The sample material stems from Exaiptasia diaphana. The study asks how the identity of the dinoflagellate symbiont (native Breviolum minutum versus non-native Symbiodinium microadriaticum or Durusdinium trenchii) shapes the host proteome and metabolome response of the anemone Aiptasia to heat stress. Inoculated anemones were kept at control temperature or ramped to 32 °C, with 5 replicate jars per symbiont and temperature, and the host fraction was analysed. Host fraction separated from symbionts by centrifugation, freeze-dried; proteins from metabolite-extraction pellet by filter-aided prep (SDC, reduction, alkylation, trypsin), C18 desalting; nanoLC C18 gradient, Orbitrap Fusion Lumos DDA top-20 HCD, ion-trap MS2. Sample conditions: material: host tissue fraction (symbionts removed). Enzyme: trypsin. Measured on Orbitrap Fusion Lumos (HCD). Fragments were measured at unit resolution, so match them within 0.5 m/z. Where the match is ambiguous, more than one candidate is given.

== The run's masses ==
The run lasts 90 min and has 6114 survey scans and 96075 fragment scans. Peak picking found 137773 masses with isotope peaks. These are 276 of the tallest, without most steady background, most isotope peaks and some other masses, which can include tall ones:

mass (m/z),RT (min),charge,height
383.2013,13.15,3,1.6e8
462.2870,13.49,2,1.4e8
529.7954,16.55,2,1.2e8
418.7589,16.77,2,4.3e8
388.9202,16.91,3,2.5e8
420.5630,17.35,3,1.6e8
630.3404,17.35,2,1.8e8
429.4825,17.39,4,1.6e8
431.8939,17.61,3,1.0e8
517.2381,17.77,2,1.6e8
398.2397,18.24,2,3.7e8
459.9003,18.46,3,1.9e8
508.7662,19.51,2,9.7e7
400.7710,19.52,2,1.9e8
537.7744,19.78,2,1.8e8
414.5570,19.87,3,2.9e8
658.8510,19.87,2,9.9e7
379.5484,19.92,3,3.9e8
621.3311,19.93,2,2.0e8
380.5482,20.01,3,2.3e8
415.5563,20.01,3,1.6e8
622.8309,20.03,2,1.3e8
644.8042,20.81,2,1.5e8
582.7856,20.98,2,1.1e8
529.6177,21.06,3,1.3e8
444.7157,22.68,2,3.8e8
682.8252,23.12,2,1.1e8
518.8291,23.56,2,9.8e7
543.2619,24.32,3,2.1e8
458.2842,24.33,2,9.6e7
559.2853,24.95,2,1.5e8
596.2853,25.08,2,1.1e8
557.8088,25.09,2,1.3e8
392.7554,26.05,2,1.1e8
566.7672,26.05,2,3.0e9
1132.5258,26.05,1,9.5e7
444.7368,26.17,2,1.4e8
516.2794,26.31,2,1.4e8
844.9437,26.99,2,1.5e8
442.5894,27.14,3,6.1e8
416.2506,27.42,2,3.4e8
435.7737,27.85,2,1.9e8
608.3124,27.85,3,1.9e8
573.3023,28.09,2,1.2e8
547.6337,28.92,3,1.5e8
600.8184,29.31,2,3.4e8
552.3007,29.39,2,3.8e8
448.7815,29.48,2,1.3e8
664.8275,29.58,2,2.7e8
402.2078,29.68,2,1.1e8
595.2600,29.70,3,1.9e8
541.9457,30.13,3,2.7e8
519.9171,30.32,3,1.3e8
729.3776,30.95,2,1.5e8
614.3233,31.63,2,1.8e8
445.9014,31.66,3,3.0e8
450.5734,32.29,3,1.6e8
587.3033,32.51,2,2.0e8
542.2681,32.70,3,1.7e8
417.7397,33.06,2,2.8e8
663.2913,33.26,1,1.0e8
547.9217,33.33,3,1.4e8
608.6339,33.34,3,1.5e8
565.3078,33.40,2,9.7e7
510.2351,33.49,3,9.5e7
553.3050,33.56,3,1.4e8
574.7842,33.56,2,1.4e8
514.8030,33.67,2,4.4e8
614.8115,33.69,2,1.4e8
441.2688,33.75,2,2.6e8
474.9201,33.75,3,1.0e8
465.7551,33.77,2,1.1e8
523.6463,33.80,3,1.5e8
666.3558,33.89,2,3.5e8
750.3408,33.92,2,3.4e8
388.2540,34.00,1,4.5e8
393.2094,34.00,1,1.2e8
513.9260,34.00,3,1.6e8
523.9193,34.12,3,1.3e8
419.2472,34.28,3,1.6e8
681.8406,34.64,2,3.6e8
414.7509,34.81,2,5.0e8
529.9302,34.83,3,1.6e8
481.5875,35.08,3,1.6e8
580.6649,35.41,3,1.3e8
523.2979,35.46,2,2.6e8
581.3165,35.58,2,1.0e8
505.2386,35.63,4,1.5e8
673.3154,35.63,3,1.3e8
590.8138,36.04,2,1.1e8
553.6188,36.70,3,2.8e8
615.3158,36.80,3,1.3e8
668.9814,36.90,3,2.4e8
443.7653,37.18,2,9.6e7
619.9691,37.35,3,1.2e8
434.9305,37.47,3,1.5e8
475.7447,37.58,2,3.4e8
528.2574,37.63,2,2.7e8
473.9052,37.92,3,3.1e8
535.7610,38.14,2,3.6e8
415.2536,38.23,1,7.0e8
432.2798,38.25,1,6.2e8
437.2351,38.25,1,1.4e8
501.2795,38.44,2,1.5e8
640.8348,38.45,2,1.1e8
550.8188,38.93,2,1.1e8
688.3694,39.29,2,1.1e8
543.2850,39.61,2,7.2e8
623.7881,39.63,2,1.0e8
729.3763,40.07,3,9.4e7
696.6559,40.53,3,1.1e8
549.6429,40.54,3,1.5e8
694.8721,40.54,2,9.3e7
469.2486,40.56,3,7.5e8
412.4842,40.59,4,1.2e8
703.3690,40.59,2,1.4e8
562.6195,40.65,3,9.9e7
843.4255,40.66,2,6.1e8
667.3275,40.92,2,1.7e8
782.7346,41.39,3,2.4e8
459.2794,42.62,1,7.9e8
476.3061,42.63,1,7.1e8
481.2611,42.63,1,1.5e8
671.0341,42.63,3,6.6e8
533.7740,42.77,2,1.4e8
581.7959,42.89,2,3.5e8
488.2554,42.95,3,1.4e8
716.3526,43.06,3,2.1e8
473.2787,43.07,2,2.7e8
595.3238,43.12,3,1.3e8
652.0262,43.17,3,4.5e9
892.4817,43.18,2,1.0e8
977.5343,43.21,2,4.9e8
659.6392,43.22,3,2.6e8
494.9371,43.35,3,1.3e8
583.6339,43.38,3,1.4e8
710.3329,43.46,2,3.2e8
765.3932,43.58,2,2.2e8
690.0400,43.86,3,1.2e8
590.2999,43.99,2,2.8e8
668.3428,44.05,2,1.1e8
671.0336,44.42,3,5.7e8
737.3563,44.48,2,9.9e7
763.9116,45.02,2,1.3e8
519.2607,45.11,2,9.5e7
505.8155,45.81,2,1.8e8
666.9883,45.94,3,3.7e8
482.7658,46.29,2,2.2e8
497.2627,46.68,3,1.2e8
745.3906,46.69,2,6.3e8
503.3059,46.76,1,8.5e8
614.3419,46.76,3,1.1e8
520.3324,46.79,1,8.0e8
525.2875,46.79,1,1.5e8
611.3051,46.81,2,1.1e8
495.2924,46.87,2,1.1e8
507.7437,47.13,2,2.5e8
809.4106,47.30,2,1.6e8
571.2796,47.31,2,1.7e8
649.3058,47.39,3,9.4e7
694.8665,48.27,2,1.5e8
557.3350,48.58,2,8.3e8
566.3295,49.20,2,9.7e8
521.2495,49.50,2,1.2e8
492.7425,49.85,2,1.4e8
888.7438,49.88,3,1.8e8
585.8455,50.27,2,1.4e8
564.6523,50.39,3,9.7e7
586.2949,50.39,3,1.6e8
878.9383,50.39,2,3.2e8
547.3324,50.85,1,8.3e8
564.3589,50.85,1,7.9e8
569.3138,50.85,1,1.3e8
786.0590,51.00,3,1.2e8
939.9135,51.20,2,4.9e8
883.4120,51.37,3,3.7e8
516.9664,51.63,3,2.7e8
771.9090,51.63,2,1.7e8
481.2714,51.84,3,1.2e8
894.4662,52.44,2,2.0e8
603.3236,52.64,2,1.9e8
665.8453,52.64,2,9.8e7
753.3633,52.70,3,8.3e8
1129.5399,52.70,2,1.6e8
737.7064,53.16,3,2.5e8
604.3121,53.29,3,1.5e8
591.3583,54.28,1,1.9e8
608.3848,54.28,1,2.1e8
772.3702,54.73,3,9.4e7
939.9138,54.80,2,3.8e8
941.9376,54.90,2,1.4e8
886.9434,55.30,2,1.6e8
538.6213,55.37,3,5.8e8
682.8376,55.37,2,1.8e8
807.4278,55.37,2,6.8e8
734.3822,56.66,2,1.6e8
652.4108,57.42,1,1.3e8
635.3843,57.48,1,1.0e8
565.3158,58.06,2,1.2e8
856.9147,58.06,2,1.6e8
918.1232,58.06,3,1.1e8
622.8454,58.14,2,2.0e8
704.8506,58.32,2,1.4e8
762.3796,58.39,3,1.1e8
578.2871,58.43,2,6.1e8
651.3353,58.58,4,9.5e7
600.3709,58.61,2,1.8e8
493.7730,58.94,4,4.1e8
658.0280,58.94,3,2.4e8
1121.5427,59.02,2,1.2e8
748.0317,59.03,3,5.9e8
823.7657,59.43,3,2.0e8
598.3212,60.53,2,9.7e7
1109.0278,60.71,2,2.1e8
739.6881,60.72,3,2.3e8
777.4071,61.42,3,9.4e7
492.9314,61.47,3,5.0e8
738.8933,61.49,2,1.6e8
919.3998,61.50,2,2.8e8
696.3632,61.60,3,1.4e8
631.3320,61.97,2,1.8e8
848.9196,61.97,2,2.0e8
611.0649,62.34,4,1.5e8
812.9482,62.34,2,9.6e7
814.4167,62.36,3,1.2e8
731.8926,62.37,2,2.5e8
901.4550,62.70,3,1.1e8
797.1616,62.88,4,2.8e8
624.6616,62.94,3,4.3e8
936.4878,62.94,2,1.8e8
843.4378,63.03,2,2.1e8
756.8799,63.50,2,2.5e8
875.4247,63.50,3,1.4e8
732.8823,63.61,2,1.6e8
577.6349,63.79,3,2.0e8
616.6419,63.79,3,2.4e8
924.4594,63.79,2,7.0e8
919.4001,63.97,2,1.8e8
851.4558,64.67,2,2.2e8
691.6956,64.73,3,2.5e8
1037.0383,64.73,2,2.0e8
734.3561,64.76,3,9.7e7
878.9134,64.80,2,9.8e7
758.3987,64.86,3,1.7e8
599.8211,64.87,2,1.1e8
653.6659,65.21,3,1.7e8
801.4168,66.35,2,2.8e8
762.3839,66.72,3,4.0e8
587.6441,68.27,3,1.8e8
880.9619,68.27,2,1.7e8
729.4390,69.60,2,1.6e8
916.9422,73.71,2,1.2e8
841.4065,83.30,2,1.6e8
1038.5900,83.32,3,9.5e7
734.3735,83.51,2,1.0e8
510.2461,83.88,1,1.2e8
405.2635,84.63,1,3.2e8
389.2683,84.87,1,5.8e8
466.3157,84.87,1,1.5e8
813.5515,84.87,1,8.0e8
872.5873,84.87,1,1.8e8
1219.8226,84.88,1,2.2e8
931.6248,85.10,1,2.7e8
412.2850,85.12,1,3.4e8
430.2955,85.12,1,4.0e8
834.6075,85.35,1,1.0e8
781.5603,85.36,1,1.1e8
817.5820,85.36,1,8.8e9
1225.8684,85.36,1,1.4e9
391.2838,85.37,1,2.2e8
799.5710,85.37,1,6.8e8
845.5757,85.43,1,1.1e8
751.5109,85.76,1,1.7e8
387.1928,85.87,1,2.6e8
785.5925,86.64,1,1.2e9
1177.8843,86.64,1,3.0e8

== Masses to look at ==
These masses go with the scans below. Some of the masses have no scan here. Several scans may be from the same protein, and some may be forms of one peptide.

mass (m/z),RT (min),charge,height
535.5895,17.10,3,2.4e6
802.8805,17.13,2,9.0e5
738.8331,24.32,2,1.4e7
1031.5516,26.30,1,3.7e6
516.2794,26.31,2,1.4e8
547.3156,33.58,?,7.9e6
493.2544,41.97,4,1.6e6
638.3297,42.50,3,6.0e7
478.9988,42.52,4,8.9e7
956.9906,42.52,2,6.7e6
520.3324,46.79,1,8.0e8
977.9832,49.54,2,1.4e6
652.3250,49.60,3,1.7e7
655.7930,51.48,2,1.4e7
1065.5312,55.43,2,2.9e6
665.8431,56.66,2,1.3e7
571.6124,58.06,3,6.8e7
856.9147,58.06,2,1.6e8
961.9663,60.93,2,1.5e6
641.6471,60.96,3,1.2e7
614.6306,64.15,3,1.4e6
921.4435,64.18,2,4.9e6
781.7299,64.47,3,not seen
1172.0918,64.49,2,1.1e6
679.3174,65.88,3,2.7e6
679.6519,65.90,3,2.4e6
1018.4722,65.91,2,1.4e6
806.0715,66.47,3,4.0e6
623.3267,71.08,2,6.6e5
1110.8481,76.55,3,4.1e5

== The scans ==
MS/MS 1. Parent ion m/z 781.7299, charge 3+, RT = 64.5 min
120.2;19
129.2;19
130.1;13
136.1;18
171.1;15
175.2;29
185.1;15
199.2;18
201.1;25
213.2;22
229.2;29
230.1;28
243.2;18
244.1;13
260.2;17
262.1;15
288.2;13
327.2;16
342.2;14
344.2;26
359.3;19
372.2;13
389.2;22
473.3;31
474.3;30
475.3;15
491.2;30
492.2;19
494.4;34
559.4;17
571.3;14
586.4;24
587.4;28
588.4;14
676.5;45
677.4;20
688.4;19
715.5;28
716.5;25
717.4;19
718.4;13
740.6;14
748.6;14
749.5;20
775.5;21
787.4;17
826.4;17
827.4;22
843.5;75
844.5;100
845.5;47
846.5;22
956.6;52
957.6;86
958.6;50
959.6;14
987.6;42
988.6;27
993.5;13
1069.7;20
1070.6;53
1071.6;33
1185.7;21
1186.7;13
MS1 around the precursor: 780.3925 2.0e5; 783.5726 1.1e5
Peak assignments: y6 676.5 | y9 987.6 | y9^2 494.4 | b2 229.2 | y9 13C 988.6 | a2 201.1 | b3 389.2 | y7 775.5 | y11 1185.7 | y6 13C 677.4 | y1-H2O 129.2 | y3 359.3 | b6 688.4 | immonium Y 136.1 | y2-NH3 243.2 | y2 260.2 | b7 787.4 | y3-NH3 342.2 | y11 13C 1186.7
Possible peptides:
1. VEC[Carbamidomethyl]VEAVLEEPTPDVPGYVLK: 99%
From: Uncharacterized protein (A0A913XSN7)

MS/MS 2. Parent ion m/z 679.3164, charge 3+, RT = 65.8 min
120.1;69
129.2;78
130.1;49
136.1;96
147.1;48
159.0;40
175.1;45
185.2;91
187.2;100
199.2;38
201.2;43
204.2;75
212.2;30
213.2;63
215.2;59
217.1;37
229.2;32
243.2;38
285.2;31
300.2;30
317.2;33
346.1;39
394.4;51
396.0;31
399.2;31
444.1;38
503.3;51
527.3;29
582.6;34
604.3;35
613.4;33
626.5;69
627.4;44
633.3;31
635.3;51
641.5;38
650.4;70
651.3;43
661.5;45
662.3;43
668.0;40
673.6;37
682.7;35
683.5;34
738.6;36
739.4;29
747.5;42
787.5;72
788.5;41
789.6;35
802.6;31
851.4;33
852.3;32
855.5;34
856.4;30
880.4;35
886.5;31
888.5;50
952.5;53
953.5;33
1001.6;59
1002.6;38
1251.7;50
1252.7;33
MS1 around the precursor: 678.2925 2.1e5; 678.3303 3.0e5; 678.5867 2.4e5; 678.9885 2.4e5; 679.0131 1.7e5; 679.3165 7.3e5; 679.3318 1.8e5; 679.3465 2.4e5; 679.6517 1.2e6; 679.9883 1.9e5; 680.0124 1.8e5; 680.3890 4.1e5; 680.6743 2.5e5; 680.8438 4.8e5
Peak assignments: immonium Y 136.1 | a2 185.2 | y2 204.2 | y6 787.5 | y5 650.4 | y10^2 626.5 | immonium F 120.1 | b2 213.2 | y8 1001.6 | y4 503.3 | y10 1251.7 | y1 147.1 | y12^2 747.5 | y6 13C 788.5 | immonium W 159.0 | y8 13C 1002.6 | parent-H2O^3 673.6 | y14^2 855.5 | y3 317.2 | y10 13C 1252.7 | y7 886.5 | y3-NH3 300.2
Possible peptides:
1. DPNSEELSYDVHFWIGK: 99%
From: Gelsolin-like domain-containing protein (A0A913XQD5)

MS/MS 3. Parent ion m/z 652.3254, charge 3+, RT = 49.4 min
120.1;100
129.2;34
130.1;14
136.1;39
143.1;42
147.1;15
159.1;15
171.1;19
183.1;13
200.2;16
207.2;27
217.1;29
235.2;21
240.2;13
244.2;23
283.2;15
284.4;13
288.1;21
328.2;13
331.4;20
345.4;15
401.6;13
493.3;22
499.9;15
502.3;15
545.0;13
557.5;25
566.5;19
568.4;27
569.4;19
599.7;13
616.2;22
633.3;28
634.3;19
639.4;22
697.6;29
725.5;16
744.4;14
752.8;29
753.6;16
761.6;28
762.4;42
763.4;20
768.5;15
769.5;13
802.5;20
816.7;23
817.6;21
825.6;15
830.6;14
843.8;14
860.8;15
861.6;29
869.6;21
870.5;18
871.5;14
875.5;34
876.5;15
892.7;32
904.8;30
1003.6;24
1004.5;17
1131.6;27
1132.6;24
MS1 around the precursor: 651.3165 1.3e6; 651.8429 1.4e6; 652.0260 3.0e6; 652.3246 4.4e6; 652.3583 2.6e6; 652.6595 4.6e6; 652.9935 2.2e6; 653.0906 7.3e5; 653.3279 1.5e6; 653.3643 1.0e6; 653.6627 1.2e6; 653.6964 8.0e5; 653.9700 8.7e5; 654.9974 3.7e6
Peak assignments: immonium F 120.1 | y7 762.4 | immonium Y 136.1 | y8 875.5 | y1-H2O 129.2 | y12^2 697.6 | b2-H2O 217.1 | y13^2 761.6 | y6 633.3 | a2 207.2 | y10 1131.6 | y10 13C 1132.6 | y9 1003.6 | y3-NH3 244.2 | b2 235.2 | b3-H2O 288.1 | y7 13C 763.4 | y10^2 566.5 | y9 13C 1004.5 | b6 725.5 | y1 147.1 | y9^2 502.3 | y14^2 825.6 | y7-H2O 744.4
Possible peptides:
1. FSAQQYVQQLESERGGK: 99%
From: Gelsolin-like domain-containing protein (A0A913XQD5)

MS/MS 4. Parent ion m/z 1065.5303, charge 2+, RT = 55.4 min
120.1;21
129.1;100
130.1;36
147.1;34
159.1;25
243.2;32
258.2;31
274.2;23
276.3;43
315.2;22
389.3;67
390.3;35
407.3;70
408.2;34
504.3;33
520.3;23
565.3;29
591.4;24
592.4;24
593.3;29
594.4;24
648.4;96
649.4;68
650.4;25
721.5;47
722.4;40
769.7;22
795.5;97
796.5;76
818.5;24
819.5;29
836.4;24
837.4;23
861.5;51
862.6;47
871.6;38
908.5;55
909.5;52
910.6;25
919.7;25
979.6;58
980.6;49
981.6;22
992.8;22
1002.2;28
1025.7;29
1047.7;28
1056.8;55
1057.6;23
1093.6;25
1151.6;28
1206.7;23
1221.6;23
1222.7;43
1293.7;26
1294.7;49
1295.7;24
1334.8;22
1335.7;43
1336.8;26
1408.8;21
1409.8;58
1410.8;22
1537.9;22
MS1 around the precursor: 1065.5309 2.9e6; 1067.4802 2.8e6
Peak assignments: y1-H2O 129.1 | y7 795.5 | y6 648.4 | b3 407.3 | y3 389.3 | y9 979.6 | y8 908.5 | b5 721.5 | y2 276.3 | y1 147.1 | y4 504.3 | b4 593.3 | b6-NH3 819.5 | a4 565.3 | y12 1293.7 | y16^2 919.7 | immonium W 159.1 | b6 836.4 | b6-H2O 818.5 | y5 591.4 | b10 1221.6 | y11 1206.7 | b2-H2O 274.2 | b11 1334.8 | y13 1408.8 | immonium F 120.1
Possible peptides:
1. KYDWKDSNLALFGSDLEK selected as M+1: 90%
2. KYDWKDSN[Deamidated]LALFGSDLEK: 5%
The extra dalton could be deamidation or an isotope peak.
From: Gelsolin-like domain-containing protein (A0A913XQD5)

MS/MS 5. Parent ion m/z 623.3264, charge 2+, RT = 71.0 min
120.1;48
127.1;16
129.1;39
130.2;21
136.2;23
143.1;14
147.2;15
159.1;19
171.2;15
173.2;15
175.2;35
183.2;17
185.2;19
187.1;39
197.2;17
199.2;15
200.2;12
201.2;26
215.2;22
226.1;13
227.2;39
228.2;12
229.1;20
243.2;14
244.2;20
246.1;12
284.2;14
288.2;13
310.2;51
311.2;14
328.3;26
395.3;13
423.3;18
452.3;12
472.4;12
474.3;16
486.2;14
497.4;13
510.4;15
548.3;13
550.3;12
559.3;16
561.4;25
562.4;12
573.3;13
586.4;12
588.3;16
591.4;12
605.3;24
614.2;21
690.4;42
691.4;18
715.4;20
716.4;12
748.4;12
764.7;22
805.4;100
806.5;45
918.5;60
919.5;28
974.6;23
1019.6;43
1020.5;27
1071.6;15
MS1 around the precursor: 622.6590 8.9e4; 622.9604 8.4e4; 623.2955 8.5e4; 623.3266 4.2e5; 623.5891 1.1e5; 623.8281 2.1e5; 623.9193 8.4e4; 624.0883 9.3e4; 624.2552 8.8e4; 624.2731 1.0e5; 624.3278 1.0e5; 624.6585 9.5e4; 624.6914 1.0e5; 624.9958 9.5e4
Peak assignments: y6 805.4 | y7 918.5 | b3-H2O 310.2 | y6 13C 806.5 | y8 1019.6 | y5 690.4 | b2 227.2 | y1 175.2 | y7 13C 919.5 | y8 13C 1020.5 | b3 328.3 | y4 561.4 | immonium W 159.1 | y5 13C 691.4 | b4-H2O 423.3 | y3 474.3 | y8^2 510.4 | a2 199.2 | b9 1071.6 | y2 288.2 | y4 13C 562.4
Possible peptides:
1. [Acetyl]-ALTIDESWIR: 99%
From: Centrosomal protein of 72 kDa (A0A913XM26)

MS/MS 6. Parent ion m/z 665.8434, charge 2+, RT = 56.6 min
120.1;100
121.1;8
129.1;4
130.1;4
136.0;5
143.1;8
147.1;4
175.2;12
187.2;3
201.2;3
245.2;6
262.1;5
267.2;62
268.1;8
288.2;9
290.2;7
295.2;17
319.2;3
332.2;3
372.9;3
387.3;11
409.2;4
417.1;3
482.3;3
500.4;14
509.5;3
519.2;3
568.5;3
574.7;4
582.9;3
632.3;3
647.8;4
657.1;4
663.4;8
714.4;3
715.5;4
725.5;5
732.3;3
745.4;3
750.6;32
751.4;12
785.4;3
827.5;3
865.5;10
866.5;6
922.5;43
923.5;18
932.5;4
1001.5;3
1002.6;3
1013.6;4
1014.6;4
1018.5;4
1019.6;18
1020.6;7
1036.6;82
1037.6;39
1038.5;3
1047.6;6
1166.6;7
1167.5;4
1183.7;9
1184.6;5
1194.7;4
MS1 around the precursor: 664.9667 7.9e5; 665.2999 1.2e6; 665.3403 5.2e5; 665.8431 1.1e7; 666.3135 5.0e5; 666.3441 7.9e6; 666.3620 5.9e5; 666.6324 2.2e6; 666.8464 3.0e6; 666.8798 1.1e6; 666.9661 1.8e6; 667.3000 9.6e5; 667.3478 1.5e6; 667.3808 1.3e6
Peak assignments: y9 1036.6 | a2 267.2 | y8 922.5 | y9 13C 1037.6 | y6 750.6 | y9-NH3 1019.6 | y8 13C 923.5 | b2 295.2 | y4 500.4 | y6 13C 751.4 | y1 175.2 | y3 387.3 | y7 865.5 | y2 288.2 | y10 1183.7 | y5 663.4 | y10-NH3 1166.6 | y9-NH3 13C 1020.6 | y7 13C 866.5 | y10 13C 1184.6 | y10-NH3 13C 1167.5 | b3 409.2 | y9-H2O 1018.5
Possible peptides:
1. FFNGDSYIVLR: 99%
From: Gelsolin-like domain-containing protein (A0A913XQD5)

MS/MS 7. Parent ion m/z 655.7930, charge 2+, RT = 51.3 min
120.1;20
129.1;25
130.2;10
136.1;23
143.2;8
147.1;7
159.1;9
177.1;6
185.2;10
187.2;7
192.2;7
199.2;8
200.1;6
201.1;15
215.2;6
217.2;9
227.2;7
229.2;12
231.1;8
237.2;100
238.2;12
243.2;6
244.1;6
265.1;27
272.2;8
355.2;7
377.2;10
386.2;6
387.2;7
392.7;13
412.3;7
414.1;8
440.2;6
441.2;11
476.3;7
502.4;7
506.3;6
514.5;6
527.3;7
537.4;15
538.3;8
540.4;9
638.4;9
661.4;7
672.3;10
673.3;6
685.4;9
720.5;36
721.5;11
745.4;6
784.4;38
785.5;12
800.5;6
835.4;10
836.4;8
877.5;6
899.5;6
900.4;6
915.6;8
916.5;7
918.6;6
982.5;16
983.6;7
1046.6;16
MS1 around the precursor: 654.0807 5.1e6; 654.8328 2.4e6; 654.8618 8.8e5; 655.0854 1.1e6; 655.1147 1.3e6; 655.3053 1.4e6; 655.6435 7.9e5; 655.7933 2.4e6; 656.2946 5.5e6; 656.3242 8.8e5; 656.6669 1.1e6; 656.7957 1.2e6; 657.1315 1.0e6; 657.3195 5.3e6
Peak assignments: a2 237.2 | y6 784.4 | b2 265.1 | y1-H2O 129.1 | immonium Y 136.1 | immonium F 120.1 | y8 1046.6 | y6^2 392.7 | y6 13C 785.5 | y3 441.2 | y4 540.4 | b4 527.3 | y1 147.1 | b3 412.3 | y7 899.5
Possible peptides:
1. TYFDPFVM[Oxidation]M[Oxidation]K: 99%
From: Gelsolin-like domain-containing protein (A0A913XQD5)

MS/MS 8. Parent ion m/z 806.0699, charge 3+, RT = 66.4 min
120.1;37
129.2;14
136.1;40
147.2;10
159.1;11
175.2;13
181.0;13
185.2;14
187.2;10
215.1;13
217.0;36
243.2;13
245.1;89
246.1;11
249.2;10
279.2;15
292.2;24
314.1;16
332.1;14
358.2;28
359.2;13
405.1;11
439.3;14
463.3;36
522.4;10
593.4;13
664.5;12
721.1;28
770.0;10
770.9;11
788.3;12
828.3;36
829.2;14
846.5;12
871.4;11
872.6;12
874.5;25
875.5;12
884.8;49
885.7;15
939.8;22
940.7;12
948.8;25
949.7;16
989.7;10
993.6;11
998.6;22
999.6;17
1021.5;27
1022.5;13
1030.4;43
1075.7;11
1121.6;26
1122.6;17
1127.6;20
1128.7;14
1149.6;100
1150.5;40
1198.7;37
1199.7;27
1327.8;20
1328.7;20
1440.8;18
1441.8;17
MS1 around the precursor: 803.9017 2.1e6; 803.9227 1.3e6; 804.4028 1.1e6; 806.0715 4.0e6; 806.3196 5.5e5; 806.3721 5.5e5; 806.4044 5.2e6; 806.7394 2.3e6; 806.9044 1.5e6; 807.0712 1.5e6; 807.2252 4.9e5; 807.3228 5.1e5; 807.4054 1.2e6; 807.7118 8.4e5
Peak assignments: b2 245.1 | y15^2 884.8 | y17^2 1030.4 | immonium Y 136.1 | y10 1198.7 | a2 217.0 | y14^2 828.3 | y12^2 721.1 | b3 358.2 | y10 13C 1199.7 | b19^2 1121.6 | y16^2 948.8 | y8 998.6 | y9 1127.6 | y11 13C 1328.7 | y11 1327.8 | y12 1440.8 | y12 13C 1441.8 | y8 13C 999.6 | y9 13C 1128.7 | y5 593.4 | y1 175.2 | y11^2 664.5 | y13^2 770.9 | y4 522.4
Possible peptides:
1. DEIYQIDVLEAEYNKAYAIR: 99%
From: Uncharacterized protein (A0A913XSN7)

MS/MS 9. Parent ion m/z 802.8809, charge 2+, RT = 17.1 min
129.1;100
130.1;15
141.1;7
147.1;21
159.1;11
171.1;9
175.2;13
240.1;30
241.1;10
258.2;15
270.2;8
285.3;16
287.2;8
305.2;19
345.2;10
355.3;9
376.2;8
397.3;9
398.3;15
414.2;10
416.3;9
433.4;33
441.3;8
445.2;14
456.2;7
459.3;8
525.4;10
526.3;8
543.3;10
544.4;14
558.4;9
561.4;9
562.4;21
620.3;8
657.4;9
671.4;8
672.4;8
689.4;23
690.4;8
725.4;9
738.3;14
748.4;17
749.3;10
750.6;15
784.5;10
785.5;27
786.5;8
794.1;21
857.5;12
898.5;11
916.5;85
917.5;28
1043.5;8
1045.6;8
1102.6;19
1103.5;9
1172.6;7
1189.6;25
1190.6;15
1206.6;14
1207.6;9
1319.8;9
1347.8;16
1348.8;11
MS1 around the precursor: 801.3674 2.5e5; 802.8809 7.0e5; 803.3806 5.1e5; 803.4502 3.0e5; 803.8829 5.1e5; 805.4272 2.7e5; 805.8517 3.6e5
Peak assignments: y1-H2O 129.1 | y9 916.5 | y5 433.4 | b2-H2O 240.1 | y9 13C 917.5 | y12 1189.6 | b7 689.4 | y6 562.4 | y1 147.1 | parent-H2O^2 794.1 | y3 305.2 | y11 1102.6 | y7 748.4 | y14 1347.8 | b2 258.2 | b4-H2O 398.3 | y12 13C 1190.6 | y6-H2O 544.4 | b9 857.5 | y9-H2O 898.5 | y14 13C 1348.8 | immonium W 159.1 | b3 345.2 | b6-NH3 543.3 | y7 13C 749.3 | b4 416.3 | y11 13C 1103.5 | b7 13C 690.4 | y3-H2O 287.2 | b7-H2O 671.4 | y10 1045.6 | y4 376.2 | b10 1043.5
Possible peptides:
1. KESASGEPAWEGAGTK: 99%
From: Gelsolin-like domain-containing protein (A0A913XQD5)

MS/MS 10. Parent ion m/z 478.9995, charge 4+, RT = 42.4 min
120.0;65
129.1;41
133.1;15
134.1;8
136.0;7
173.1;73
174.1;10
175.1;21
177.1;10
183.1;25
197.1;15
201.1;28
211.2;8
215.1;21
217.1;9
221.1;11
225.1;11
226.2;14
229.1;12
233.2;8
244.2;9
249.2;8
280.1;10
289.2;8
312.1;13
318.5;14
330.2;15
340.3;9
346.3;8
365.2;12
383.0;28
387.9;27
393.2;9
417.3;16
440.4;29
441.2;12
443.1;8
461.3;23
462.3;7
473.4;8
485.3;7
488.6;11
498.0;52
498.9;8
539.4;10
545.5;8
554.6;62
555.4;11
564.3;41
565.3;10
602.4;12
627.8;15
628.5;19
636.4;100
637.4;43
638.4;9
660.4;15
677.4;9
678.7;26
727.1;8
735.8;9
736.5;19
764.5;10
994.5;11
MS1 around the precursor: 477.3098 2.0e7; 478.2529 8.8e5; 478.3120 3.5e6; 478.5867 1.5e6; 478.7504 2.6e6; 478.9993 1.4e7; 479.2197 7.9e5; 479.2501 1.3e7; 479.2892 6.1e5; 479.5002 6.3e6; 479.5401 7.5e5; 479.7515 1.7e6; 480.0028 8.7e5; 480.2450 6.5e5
Peak assignments: y5 636.4 | a2 173.1 | immonium F 120.0 | y9^2 554.6 | y8^2 498.0 | y5 13C 637.4 | y3 or y7^2 440.4 | y6^2 383.0 | b2 201.1 | y11^2 678.7 | b2-H2O 183.1 | y1 175.1 | b3 330.2 | y10^2 627.8 | y2 or b3-H2O 312.1 | y8 994.5 | y4 539.4 | y6 764.5 | y12^2 735.8 | b4 443.1 | y12-H2O^2 727.1
Possible peptides:
1. TVELDTFLDDKPVQHR: 99%
From: Gelsolin-like domain-containing protein (A0A913XQD5)

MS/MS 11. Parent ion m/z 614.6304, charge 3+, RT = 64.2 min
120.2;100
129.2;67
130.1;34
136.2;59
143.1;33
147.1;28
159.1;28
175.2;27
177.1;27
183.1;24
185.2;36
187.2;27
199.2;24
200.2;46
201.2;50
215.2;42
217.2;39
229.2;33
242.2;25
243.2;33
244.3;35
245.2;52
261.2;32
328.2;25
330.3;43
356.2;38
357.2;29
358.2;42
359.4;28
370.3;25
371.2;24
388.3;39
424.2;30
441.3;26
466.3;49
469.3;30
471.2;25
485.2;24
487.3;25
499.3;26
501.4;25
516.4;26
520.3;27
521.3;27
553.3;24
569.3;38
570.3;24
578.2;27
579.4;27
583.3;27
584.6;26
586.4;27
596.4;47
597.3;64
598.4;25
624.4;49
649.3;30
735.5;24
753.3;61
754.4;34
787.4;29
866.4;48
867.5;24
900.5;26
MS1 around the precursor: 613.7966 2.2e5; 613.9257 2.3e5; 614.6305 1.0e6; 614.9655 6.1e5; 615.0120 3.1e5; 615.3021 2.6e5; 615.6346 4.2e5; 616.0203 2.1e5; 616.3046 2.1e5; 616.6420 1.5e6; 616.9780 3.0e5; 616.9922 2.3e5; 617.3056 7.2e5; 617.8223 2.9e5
Relative to scan 8, the neutral mass is about 574.32 Da lighter. Shared peaks include scan 8's b2 and b3. Moved by the same mass: that scan's y8 to 424.2 (y3 here), y9 to 553.3 (y4 here), y10 to 624.4 (y5 here), y11 to 753.3 (y6 here), y12 to 866.4 (y7 here).
Peak assignments: y1-H2O 129.2 | y10^2 597.3 | y6 753.3 | immonium Y 136.2 | b2 245.2 | y5 624.4 | y7 866.4 | b3 358.2 | a2 217.2 | y6 13C 754.4 | y2 261.2 | y3 424.2 | b5 649.3 | y1 147.1 | b4 521.3 | y7 13C 867.5 | y4 553.3
Possible peptides:
1. DEIYQIDVLEAEYNK: 99%
From: Uncharacterized protein (A0A913XSN7)

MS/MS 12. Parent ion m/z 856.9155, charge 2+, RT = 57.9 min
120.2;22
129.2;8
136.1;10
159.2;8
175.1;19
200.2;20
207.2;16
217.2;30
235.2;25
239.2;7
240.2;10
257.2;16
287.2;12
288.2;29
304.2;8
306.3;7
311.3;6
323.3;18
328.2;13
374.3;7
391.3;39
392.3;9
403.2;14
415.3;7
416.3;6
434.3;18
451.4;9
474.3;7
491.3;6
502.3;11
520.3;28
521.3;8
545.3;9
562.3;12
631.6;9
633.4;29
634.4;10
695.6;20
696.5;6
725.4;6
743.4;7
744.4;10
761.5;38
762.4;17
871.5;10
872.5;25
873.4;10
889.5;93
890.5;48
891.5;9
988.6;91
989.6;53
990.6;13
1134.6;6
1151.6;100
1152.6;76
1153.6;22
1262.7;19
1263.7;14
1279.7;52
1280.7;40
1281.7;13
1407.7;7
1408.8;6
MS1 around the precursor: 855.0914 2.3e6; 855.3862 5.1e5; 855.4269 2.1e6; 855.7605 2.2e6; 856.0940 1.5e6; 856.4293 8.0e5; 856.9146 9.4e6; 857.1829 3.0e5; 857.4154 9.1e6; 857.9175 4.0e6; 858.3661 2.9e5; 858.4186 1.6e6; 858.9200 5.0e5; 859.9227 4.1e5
Against scan 3, the neutral mass is about 242.14 Da lighter. The peaks in common include that scan's b2 and b6. Moved by the same mass: scan 3's y6 to 391.3 (y3 here), y7 to 520.3 (y4 here), y8 to 633.4 (y5 here), y9 to 761.5 (y6 here), y10 to 889.5 (y7 here).
Peak assignments: y9 1151.6 | y7 889.5 | y8 988.6 | y9 13C 1152.6 | y8 13C 989.6 | y10 1279.7 | y7 13C 890.5 | y10 13C 1280.7 | y3 391.3 | y6 761.5 | b2-H2O 217.2 | b3-H2O 288.2 | y5 633.4 | y4 520.3 | b2 235.2 | y7-NH3 872.5 | y11-H2O^2 695.6 | y1 175.1 | y10-NH3 1262.7 | b4 434.3 | y6 13C 762.4 | a2 207.2 | y10-NH3 13C 1263.7 | b5 562.3 | y2-NH3 287.2 | y4-H2O 502.3 | y7-NH3 13C 873.4 | y6-NH3 744.4 | y7-H2O 871.5 | immonium Y 136.1 | y5 13C 634.4 | b5-NH3 545.3 | y10-H2O^2 631.6 | y3 13C 392.3 | y4 13C 521.3 | y2 304.2 | y6-H2O 743.4 | y3-NH3 374.3 | y11 1407.7 | b3 306.3 | y11 13C 1408.8 | y9-NH3 1134.6 | b6 725.4
Possible peptides:
1. FSAQQYVQQLESER: 99%
From: Gelsolin-like domain-containing protein (A0A913XQD5)

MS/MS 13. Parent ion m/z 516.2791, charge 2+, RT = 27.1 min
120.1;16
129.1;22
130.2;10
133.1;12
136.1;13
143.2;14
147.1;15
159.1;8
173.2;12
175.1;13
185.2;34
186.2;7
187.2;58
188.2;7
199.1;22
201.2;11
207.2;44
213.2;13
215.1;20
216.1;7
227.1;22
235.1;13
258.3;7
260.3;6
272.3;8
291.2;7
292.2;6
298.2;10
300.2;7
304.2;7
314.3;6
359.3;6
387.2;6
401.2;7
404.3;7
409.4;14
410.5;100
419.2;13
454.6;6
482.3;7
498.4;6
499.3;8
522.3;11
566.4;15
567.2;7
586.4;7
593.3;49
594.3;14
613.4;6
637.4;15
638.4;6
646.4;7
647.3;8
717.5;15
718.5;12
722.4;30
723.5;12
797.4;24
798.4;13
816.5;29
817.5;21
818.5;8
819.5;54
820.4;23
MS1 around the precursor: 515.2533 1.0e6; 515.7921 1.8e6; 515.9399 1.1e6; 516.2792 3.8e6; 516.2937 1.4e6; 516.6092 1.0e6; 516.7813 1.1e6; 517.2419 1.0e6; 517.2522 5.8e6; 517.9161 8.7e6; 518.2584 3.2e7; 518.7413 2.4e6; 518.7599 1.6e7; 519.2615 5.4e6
Peak assignments: y7^2 410.5 | y7 819.5 | y5 593.3 | a2 185.2 | y6 722.4 | y7 13C 820.4 | y5 13C 594.3 | b2 213.2 | y1 175.1 | immonium Y 136.1 | y6 13C 723.5 | y4 522.3 | y2 272.3 | a5 482.3 | y3 359.3
Possible peptides:
1. VLPEAYSPR: 98%
From: Gelsolin-like domain-containing protein (A0A913XQD5)

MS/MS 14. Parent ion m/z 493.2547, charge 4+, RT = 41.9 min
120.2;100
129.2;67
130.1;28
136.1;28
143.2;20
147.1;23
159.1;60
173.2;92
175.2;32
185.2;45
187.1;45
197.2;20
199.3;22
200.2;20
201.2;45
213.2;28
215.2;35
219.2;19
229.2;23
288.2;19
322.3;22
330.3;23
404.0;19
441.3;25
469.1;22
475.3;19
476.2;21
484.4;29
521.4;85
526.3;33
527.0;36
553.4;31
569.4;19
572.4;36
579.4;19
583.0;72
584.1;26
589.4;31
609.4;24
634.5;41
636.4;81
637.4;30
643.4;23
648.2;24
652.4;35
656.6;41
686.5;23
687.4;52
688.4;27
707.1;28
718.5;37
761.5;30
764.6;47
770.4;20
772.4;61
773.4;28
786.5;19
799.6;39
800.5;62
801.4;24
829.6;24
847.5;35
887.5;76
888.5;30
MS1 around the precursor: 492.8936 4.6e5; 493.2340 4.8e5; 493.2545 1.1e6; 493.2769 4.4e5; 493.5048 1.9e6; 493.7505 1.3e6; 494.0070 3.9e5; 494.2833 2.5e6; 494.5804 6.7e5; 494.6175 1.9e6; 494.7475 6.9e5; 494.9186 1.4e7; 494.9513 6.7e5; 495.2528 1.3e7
Peak assignments: immonium F 120.2 | a2 173.2 | y9^2 583.0 | y12^2 764.6 | b2 201.2 | y10^2 656.6 | y8^2 526.3 | y1 175.2 | y11^2 707.1 | b3 or b6^2 330.3
Possible peptides:
1. TVELDTFLDDKPVQH[Carbamidomethyl]R: 45%
2. TVELDTFLDD[Carbamidomethyl]KPVQHR: 15%
3. TVELDTFLDDK[Carbamidomethyl]PVQHR: 5%
Localization is not certain.
From: Gelsolin-like domain-containing protein (A0A913XQD5), if the peptide is right

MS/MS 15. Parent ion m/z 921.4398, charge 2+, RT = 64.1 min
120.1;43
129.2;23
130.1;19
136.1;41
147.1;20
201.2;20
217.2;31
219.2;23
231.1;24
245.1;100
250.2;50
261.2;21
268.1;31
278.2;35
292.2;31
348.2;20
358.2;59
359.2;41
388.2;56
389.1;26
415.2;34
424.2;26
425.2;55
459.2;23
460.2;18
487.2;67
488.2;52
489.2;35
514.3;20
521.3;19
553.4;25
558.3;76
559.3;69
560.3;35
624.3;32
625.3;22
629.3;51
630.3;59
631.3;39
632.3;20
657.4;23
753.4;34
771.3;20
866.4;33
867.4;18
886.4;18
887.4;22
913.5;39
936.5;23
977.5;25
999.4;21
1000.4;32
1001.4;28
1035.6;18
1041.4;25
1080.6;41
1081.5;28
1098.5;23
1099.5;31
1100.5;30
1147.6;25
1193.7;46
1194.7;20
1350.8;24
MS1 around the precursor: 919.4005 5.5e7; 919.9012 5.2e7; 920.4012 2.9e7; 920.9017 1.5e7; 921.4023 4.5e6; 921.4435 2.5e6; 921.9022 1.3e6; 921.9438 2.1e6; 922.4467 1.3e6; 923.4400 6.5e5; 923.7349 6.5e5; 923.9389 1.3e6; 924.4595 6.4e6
Same neutral mass as scan 11, in a different charge state and at about the same time. Recurring here: scan 11's b4, y1, y2, y3, y4, y5, y6 and y7.
Peak assignments: b2 245.1 | b3 358.2 | y10 1193.7 | y9 1080.6 | immonium Y 136.1 | y6 753.4 | y7 866.4 | y5 624.3 | a2 217.2 | y9 13C 1081.5 | y3 424.2 | y4 553.4 | y1-H2O 129.2 | y2 261.2 | y10 13C 1194.7 | y1 147.1 | b4 521.3 | y7 13C 867.4
Possible peptides:
1. DEIYQIDVLEAEYNK: 99%
From: Uncharacterized protein (A0A913XSN7)

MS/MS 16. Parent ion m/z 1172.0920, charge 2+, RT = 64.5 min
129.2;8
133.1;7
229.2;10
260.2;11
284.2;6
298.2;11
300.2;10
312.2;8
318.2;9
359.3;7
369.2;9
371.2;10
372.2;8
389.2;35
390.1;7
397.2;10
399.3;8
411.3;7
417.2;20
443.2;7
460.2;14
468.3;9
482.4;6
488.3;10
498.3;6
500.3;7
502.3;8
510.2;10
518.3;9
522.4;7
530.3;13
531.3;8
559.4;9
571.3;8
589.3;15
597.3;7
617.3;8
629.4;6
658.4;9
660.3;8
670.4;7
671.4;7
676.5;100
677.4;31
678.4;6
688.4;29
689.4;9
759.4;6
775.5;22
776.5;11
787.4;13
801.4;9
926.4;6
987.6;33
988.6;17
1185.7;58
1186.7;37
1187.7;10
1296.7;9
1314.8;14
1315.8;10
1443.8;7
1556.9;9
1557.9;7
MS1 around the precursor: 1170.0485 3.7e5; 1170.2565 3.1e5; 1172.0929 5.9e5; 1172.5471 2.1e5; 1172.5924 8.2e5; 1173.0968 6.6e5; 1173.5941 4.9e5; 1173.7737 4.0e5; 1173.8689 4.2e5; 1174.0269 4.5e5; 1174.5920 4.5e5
Same neutral mass as scan 1, in a different charge state and at about the same time. Shared peaks include scan 1's b6, b7, y2, y3, y6, y7, y9 and y11.
Peak assignments: y6 676.5 | y11 1185.7 | y11 13C 1186.7 | b3 389.2 | y9 987.6 | y6 13C 677.4 | b6 688.4 | y7 775.5 | y9 13C 988.6 | a5 589.3 | a4 460.2 | y12 1314.8 | b7 787.4 | y7 13C 776.5 | y2 260.2 | y12 13C 1315.8 | b4 488.3 | b3-H2O 371.2 | b2 229.2 | b6 13C 689.4 | y14 1556.9 | y12-H2O 1296.7 | y6-H2O 658.4 | a6 660.3 | y1-H2O 129.2 | b5 617.3 | b6-H2O 670.4 | y14 13C 1557.9 | b3 13C 390.1 | y13 1443.8 | y4 522.4 | y3 359.3 | a7 759.4
Possible peptides:
1. VEC[Carbamidomethyl]VEAVLEEPTPDVPGYVLK: 99%
From: Uncharacterized protein (A0A913XSN7)

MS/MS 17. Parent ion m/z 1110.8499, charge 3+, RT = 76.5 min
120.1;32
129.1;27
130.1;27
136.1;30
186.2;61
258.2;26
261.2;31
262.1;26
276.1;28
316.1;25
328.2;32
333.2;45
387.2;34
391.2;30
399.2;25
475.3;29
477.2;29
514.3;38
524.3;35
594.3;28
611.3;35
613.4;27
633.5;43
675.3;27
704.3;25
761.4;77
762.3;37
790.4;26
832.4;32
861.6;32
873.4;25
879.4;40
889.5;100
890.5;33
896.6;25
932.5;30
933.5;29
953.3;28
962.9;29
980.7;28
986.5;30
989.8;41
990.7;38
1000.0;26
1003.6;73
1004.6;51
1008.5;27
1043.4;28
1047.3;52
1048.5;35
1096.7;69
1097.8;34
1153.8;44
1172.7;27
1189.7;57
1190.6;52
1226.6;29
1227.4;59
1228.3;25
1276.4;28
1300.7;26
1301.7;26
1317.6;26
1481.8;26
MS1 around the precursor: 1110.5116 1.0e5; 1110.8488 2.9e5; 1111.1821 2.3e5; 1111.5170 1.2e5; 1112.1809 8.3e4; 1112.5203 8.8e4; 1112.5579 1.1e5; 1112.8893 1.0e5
Peak assignments: y9 889.5 | y7 761.4 | y10 1003.6 | y20^2 1096.7 | b2 186.2 | y11 1189.7 | y11 13C 1190.6 | y19^2 1047.3 | y10 13C 1004.6 | b3 333.2 | y5 633.5 | y18^2 989.8 | y7 13C 762.3 | y9 13C 890.5 | immonium F 120.1 | y8 832.4 | y3 391.2 | immonium Y 136.1 | y22^2 1226.6 | y23^2 or b23-H2O^2 1276.4 | y2 276.1 | y18-H2O^2 980.7 | y11-NH3 1172.7 | b9-NH3 1008.5 | y12-NH3 13C 1301.7 | y2-H2O 258.2 | y14^2 790.4 | y12-NH3 1300.7 | y27^3 1000.0 | y12 1317.6 | b3-NH3 316.1 | y6 704.3
Possible peptides:
1. ANM[Oxidation]TDDDVFIVDLGLDVYQWNGAGANKDEK selected as M+1: 95%
From: Gelsolin-like domain-containing protein (A0A913XQD5)

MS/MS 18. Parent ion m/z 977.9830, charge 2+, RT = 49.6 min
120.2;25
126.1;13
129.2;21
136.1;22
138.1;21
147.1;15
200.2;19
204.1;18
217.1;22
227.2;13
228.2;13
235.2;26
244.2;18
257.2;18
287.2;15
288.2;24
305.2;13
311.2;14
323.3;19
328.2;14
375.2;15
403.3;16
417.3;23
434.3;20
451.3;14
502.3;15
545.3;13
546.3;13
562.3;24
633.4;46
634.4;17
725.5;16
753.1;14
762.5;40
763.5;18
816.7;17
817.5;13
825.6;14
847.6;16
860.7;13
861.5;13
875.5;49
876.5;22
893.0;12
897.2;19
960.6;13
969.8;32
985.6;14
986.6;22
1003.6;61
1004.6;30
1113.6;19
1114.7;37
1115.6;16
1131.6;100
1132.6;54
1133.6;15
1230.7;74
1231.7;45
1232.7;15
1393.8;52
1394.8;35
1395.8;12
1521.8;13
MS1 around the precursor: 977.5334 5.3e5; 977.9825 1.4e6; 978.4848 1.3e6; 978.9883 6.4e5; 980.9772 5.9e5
Same neutral mass as scan 3, in a different charge state and at about the same time. Shared peaks include that scan's y1, y6, y7, y8, y9, y9^2, y10 and y14^2.
Peak assignments: y10 1131.6 | y11 1230.7 | y9 1003.6 | y10 13C 1132.6 | y12 1393.8 | y8 875.5 | y6 633.4 | y11 13C 1231.7 | y7 762.5 | y10-NH3 1114.7 | y12 13C 1394.8 | y9 13C 1004.6 | b2 235.2 | b3-H2O 288.2 | b5 562.3 | y4 417.3 | y8 13C 876.5 | immonium Y 136.1 | b2-H2O 217.1 | y9-NH3 986.6 | y1-H2O 129.2 | b4 434.3 | y10-H2O 1113.6 | y7 13C 763.5 | y3-NH3 244.2 | y2 204.1 | y6 13C 634.4 | b6 725.5 | y10-NH3 13C 1115.6 | y9^2 502.3 | y1 147.1 | y14^2 825.6 | y9-H2O 985.6 | b5-NH3 545.3 | y5 546.3 | y13 1521.8
Possible peptides:
1. FSAQQYVQQLESERGGK: 99%
From: Gelsolin-like domain-containing protein (A0A913XQD5)

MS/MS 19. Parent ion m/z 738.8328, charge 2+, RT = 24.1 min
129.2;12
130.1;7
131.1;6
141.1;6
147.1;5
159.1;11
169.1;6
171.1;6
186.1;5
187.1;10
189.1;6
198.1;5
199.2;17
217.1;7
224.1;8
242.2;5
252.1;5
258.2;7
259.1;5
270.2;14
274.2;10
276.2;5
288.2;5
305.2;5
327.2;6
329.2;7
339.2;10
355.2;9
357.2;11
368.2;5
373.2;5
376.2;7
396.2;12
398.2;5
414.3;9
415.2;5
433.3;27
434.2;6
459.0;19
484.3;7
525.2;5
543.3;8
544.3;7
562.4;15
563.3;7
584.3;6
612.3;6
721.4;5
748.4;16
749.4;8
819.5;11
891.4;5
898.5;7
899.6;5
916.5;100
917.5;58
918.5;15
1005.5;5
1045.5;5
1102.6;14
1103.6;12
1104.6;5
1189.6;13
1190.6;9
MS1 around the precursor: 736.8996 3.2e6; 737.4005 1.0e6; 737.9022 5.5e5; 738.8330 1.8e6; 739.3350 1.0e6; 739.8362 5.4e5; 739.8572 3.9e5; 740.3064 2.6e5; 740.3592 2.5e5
Against scan 9, the neutral mass is about 128.10 Da lighter. Shared peaks include that scan's y4, y5, y6, y7, y9, y10, y11 and y12. Shifted by that mass: scan 9's b3 to 217.1 (b2 here).
Peak assignments: y9 916.5 | y9 13C 917.5 | y5 433.3 | y9^2 459.0 | b2-H2O 199.2 | y7 748.4 | y6 562.4 | y11 1102.6 | b3-H2O 270.2 | y12 1189.6 | y1-H2O 129.2 | y11 13C 1103.6 | y8 819.5 | immonium W 159.1 | b4-H2O 357.2 | b5-H2O 414.3 | y12 13C 1190.6 | y7 13C 749.4 | b6-H2O 543.3 | b2 217.1 | y9-H2O 898.5 | y6 13C 563.3 | y4 376.2 | y5 13C 434.2 | a2 189.1 | y3 305.2 | y1 147.1 | y10 1045.5
Possible peptides:
1. ESASGEPAWEGAGTK: 99%
From: Gelsolin-like domain-containing protein (A0A913XQD5)

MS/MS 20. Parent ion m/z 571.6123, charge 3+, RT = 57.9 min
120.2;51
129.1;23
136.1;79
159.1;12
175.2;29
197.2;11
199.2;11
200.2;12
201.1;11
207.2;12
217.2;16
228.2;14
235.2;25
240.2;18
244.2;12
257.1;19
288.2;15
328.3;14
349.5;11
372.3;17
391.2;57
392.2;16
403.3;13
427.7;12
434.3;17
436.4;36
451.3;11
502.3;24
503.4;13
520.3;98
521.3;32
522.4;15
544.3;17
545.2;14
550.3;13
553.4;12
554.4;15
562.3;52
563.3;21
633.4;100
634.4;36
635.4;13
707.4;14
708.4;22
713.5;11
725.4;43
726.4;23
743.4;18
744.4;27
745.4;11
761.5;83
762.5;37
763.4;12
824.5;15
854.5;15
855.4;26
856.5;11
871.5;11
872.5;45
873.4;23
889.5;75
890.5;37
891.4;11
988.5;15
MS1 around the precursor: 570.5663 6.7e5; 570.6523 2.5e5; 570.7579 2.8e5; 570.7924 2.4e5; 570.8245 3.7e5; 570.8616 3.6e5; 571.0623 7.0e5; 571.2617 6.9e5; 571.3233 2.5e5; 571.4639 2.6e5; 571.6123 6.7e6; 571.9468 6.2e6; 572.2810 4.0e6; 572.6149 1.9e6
Same neutral mass as scan 12, at another charge and at about the same time. Shared peaks include scan 12's b6, y1, y3, y4, y5, y6, y7 and y8.
Peak assignments: y5 633.4 | y4 520.3 | y6 761.5 | immonium Y 136.1 | y7 889.5 | y3 391.2 | b5 562.3 | immonium F 120.2 | b6 725.4 | y6 13C 762.5 | y7 13C 890.5 | y5 13C 634.4 | y4 13C 521.3 | y1 175.2 | y6-NH3 744.4 | b2 235.2 | y4-H2O 502.3 | b6 13C 726.4 | b6-NH3 708.4 | b5 13C 563.3 | b4 434.3 | b5-H2O 544.3 | y3 13C 392.2 | b2-H2O 217.2 | b3-H2O 288.2 | b7 824.5 | y8 988.5 | b6-H2O 707.4 | a2 207.2 | y7-H2O 871.5 | y6-NH3 13C 745.4
Possible peptides:
1. FSAQQYVQQLESER: 99%
From: Gelsolin-like domain-containing protein (A0A913XQD5)

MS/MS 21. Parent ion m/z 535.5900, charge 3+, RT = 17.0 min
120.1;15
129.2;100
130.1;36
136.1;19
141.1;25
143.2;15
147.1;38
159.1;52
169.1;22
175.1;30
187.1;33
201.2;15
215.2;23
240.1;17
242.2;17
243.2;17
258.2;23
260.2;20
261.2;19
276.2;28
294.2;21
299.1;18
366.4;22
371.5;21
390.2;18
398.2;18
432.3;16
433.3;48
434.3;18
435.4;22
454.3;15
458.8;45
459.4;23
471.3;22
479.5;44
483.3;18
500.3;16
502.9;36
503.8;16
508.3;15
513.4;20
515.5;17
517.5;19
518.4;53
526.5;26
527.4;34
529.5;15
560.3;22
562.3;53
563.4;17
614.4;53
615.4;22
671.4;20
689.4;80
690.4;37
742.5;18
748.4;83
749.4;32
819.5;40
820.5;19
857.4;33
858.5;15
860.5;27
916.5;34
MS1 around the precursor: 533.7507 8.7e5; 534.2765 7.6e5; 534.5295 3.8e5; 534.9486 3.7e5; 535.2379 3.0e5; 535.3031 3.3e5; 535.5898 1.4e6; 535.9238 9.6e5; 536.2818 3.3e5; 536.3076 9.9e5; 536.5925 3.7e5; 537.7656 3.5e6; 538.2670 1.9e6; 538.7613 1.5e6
Same neutral mass as scan 9, in a different charge state and at about the same time. The peaks in common include scan 9's b2, b7, b9, y1, y5, y6, y7 and y9.
Peak assignments: y1-H2O 129.2 | y7 748.4 | b7 689.4 | y6 562.3 | immonium W 159.1 | y5 433.3 | y9^2 458.8 | y8 819.5 | y1 147.1 | b7 13C 690.4 | y9 916.5 | b9 857.4 | y7 13C 749.4 | b2 258.2 | b6 560.3 | b10-H2O^2 513.4 | y8 13C 820.5 | b4-H2O 398.2 | y5 13C 434.3 | y6 13C 563.4 | b2-H2O 240.1 | b9 13C 858.5
Possible peptides:
1. KESASGEPAWEGAGTK: 99%
From: Gelsolin-like domain-containing protein (A0A913XQD5)

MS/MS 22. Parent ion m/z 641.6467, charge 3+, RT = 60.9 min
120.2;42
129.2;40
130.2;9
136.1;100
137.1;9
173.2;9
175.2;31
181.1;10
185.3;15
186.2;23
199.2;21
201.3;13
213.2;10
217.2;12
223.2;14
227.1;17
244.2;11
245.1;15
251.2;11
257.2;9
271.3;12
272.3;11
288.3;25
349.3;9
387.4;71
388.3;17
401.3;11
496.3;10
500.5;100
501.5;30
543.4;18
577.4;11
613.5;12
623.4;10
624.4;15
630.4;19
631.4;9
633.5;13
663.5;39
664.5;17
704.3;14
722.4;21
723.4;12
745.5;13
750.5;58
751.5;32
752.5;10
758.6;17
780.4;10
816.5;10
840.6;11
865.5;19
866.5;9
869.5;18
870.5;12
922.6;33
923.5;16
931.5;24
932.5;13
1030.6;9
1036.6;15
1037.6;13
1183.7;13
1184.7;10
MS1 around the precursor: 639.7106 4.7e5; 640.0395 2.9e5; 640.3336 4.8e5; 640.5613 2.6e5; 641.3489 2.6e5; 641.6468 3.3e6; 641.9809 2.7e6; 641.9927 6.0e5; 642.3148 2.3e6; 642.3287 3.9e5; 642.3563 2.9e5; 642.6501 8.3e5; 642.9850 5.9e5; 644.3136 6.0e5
Compared with scan 6, the neutral mass is about 592.25 Da heavier. The peaks in common include that scan's y3, y4, y5, y6, y7, y8, y9 and y10.
Peak assignments: immonium Y 136.1 | y4 500.5 | y3 387.4 | y6 750.5 | immonium F 120.2 | y5 663.5 | y8 922.6 | y6 13C 751.5 | y1 175.2 | y2 288.3 | b6-H2O 722.4 | y7 865.5 | b7-H2O 869.5 | b2-H2O 227.1 | y3 13C 388.3 | y13^2 758.6 | y5 13C 664.5 | y8 13C 923.5 | b2 245.1 | y9 1036.6 | y10 1183.7 | a2 217.2 | y2-NH3 271.3 | y10 13C 1184.7 | y7 13C 866.5
Possible peptides:
1. EDYGKFFNGDSYIVLR: 99%
From: Gelsolin-like domain-containing protein (A0A913XQD5)

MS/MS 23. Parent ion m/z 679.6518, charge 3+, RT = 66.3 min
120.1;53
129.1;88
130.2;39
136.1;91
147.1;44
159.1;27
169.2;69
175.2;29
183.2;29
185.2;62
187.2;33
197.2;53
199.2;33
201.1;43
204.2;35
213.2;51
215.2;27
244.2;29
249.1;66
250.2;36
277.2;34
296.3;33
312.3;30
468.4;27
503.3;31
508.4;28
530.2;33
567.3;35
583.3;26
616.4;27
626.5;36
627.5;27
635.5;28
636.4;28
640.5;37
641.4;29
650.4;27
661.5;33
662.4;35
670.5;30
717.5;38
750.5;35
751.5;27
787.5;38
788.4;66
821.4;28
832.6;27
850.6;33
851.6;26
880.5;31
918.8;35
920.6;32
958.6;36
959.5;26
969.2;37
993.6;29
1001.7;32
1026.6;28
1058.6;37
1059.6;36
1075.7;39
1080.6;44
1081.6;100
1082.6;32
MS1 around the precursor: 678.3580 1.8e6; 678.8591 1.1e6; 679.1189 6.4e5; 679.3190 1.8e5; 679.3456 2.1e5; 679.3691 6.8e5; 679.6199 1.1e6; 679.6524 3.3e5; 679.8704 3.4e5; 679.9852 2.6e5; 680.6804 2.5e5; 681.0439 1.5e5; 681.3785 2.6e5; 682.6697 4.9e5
Peak assignments: immonium Y 136.1 | y1-H2O 129.1 | a2 185.2 | immonium F 120.1 | b2 213.2 | y1 147.1 | y6 787.5 | y10^2 626.5 | y2 204.2 | y8 1001.7 | y4 503.3 | y5 650.4 | immonium W 159.1 | b11-H2O^2 616.4 | y9^2 583.3
Possible peptides:
1. DPNSEELSYDVHFWIGK selected as M+1: 99%
From: Gelsolin-like domain-containing protein (A0A913XQD5)

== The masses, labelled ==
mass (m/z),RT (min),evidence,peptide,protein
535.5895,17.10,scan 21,KESASGEPAWEGAGTK,Gelsolin-like domain-containing protein (A0A913XQD5)
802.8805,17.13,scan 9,KESASGEPAWEGAGTK,Gelsolin-like domain-containing protein (A0A913XQD5)
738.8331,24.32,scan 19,ESASGEPAWEGAGTK,Gelsolin-like domain-containing protein (A0A913XQD5)
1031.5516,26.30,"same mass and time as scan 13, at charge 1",VLPEAYSPR,Gelsolin-like domain-containing protein (A0A913XQD5)
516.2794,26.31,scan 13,VLPEAYSPR,Gelsolin-like domain-containing protein (A0A913XQD5)
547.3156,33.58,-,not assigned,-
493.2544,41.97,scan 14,TVELDTFLDDKPVQH[Carbamidomethyl]R (only a guess),"Gelsolin-like domain-containing protein (A0A913XQD5), if the peptide is right"
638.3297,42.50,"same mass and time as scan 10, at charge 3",TVELDTFLDDKPVQHR,Gelsolin-like domain-containing protein (A0A913XQD5)
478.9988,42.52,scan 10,TVELDTFLDDKPVQHR,Gelsolin-like domain-containing protein (A0A913XQD5)
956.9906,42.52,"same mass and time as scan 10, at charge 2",TVELDTFLDDKPVQHR,Gelsolin-like domain-containing protein (A0A913XQD5)
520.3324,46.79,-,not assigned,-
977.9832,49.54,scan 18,FSAQQYVQQLESERGGK,Gelsolin-like domain-containing protein (A0A913XQD5)
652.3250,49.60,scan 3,FSAQQYVQQLESERGGK,Gelsolin-like domain-containing protein (A0A913XQD5)
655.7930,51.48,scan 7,TYFDPFVM[Oxidation]M[Oxidation]K,Gelsolin-like domain-containing protein (A0A913XQD5)
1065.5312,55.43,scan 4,KYDWKDSNLALFGSDLEK selected as M+1,Gelsolin-like domain-containing protein (A0A913XQD5)
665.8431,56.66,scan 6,FFNGDSYIVLR,Gelsolin-like domain-containing protein (A0A913XQD5)
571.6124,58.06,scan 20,FSAQQYVQQLESER,Gelsolin-like domain-containing protein (A0A913XQD5)
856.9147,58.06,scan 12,FSAQQYVQQLESER,Gelsolin-like domain-containing protein (A0A913XQD5)
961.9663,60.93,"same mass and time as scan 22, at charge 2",EDYGKFFNGDSYIVLR,Gelsolin-like domain-containing protein (A0A913XQD5)
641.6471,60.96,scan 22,EDYGKFFNGDSYIVLR,Gelsolin-like domain-containing protein (A0A913XQD5)
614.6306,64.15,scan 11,DEIYQIDVLEAEYNK,Uncharacterized protein (A0A913XSN7)
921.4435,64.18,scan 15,DEIYQIDVLEAEYNK,Uncharacterized protein (A0A913XSN7)
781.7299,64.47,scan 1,VEC[Carbamidomethyl]VEAVLEEPTPDVPGYVLK,Uncharacterized protein (A0A913XSN7)
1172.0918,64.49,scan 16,VEC[Carbamidomethyl]VEAVLEEPTPDVPGYVLK,Uncharacterized protein (A0A913XSN7)
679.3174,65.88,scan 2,DPNSEELSYDVHFWIGK,Gelsolin-like domain-containing protein (A0A913XQD5)
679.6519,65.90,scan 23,DPNSEELSYDVHFWIGK selected as M+1,Gelsolin-like domain-containing protein (A0A913XQD5)
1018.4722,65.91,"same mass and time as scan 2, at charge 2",DPNSEELSYDVHFWIGK,Gelsolin-like domain-containing protein (A0A913XQD5)
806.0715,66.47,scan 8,DEIYQIDVLEAEYNKAYAIR,Uncharacterized protein (A0A913XSN7)
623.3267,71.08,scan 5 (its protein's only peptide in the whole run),[Acetyl]-ALTIDESWIR,Centrosomal protein of 72 kDa (A0A913XM26) (rests on one peptide)
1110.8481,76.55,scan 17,ANM[Oxidation]TDDDVFIVDLGLDVYQWNGAGANKDEK selected as M+1,Gelsolin-like domain-containing protein (A0A913XQD5)

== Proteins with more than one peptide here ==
- Scans 1, 8, 11, 15 and 16: 3 peptides of Uncharacterized protein (A0A913XSN7). These scans cover residues 111-131 and 184-203 of its 242 residues.
- Scans 2, 3, 4, 6, 7, 9, 10, 12, 13, 17, 18, 19, 20, 21, 22 and 23: 12 peptides of Gelsolin-like domain-containing protein (A0A913XQD5). These scans cover residues 32-49, 53-68, 87-102, 107-123, 137-152, 164-173, 183-191 and 212-258 of its 392 residues. Scan 14 may belong here too.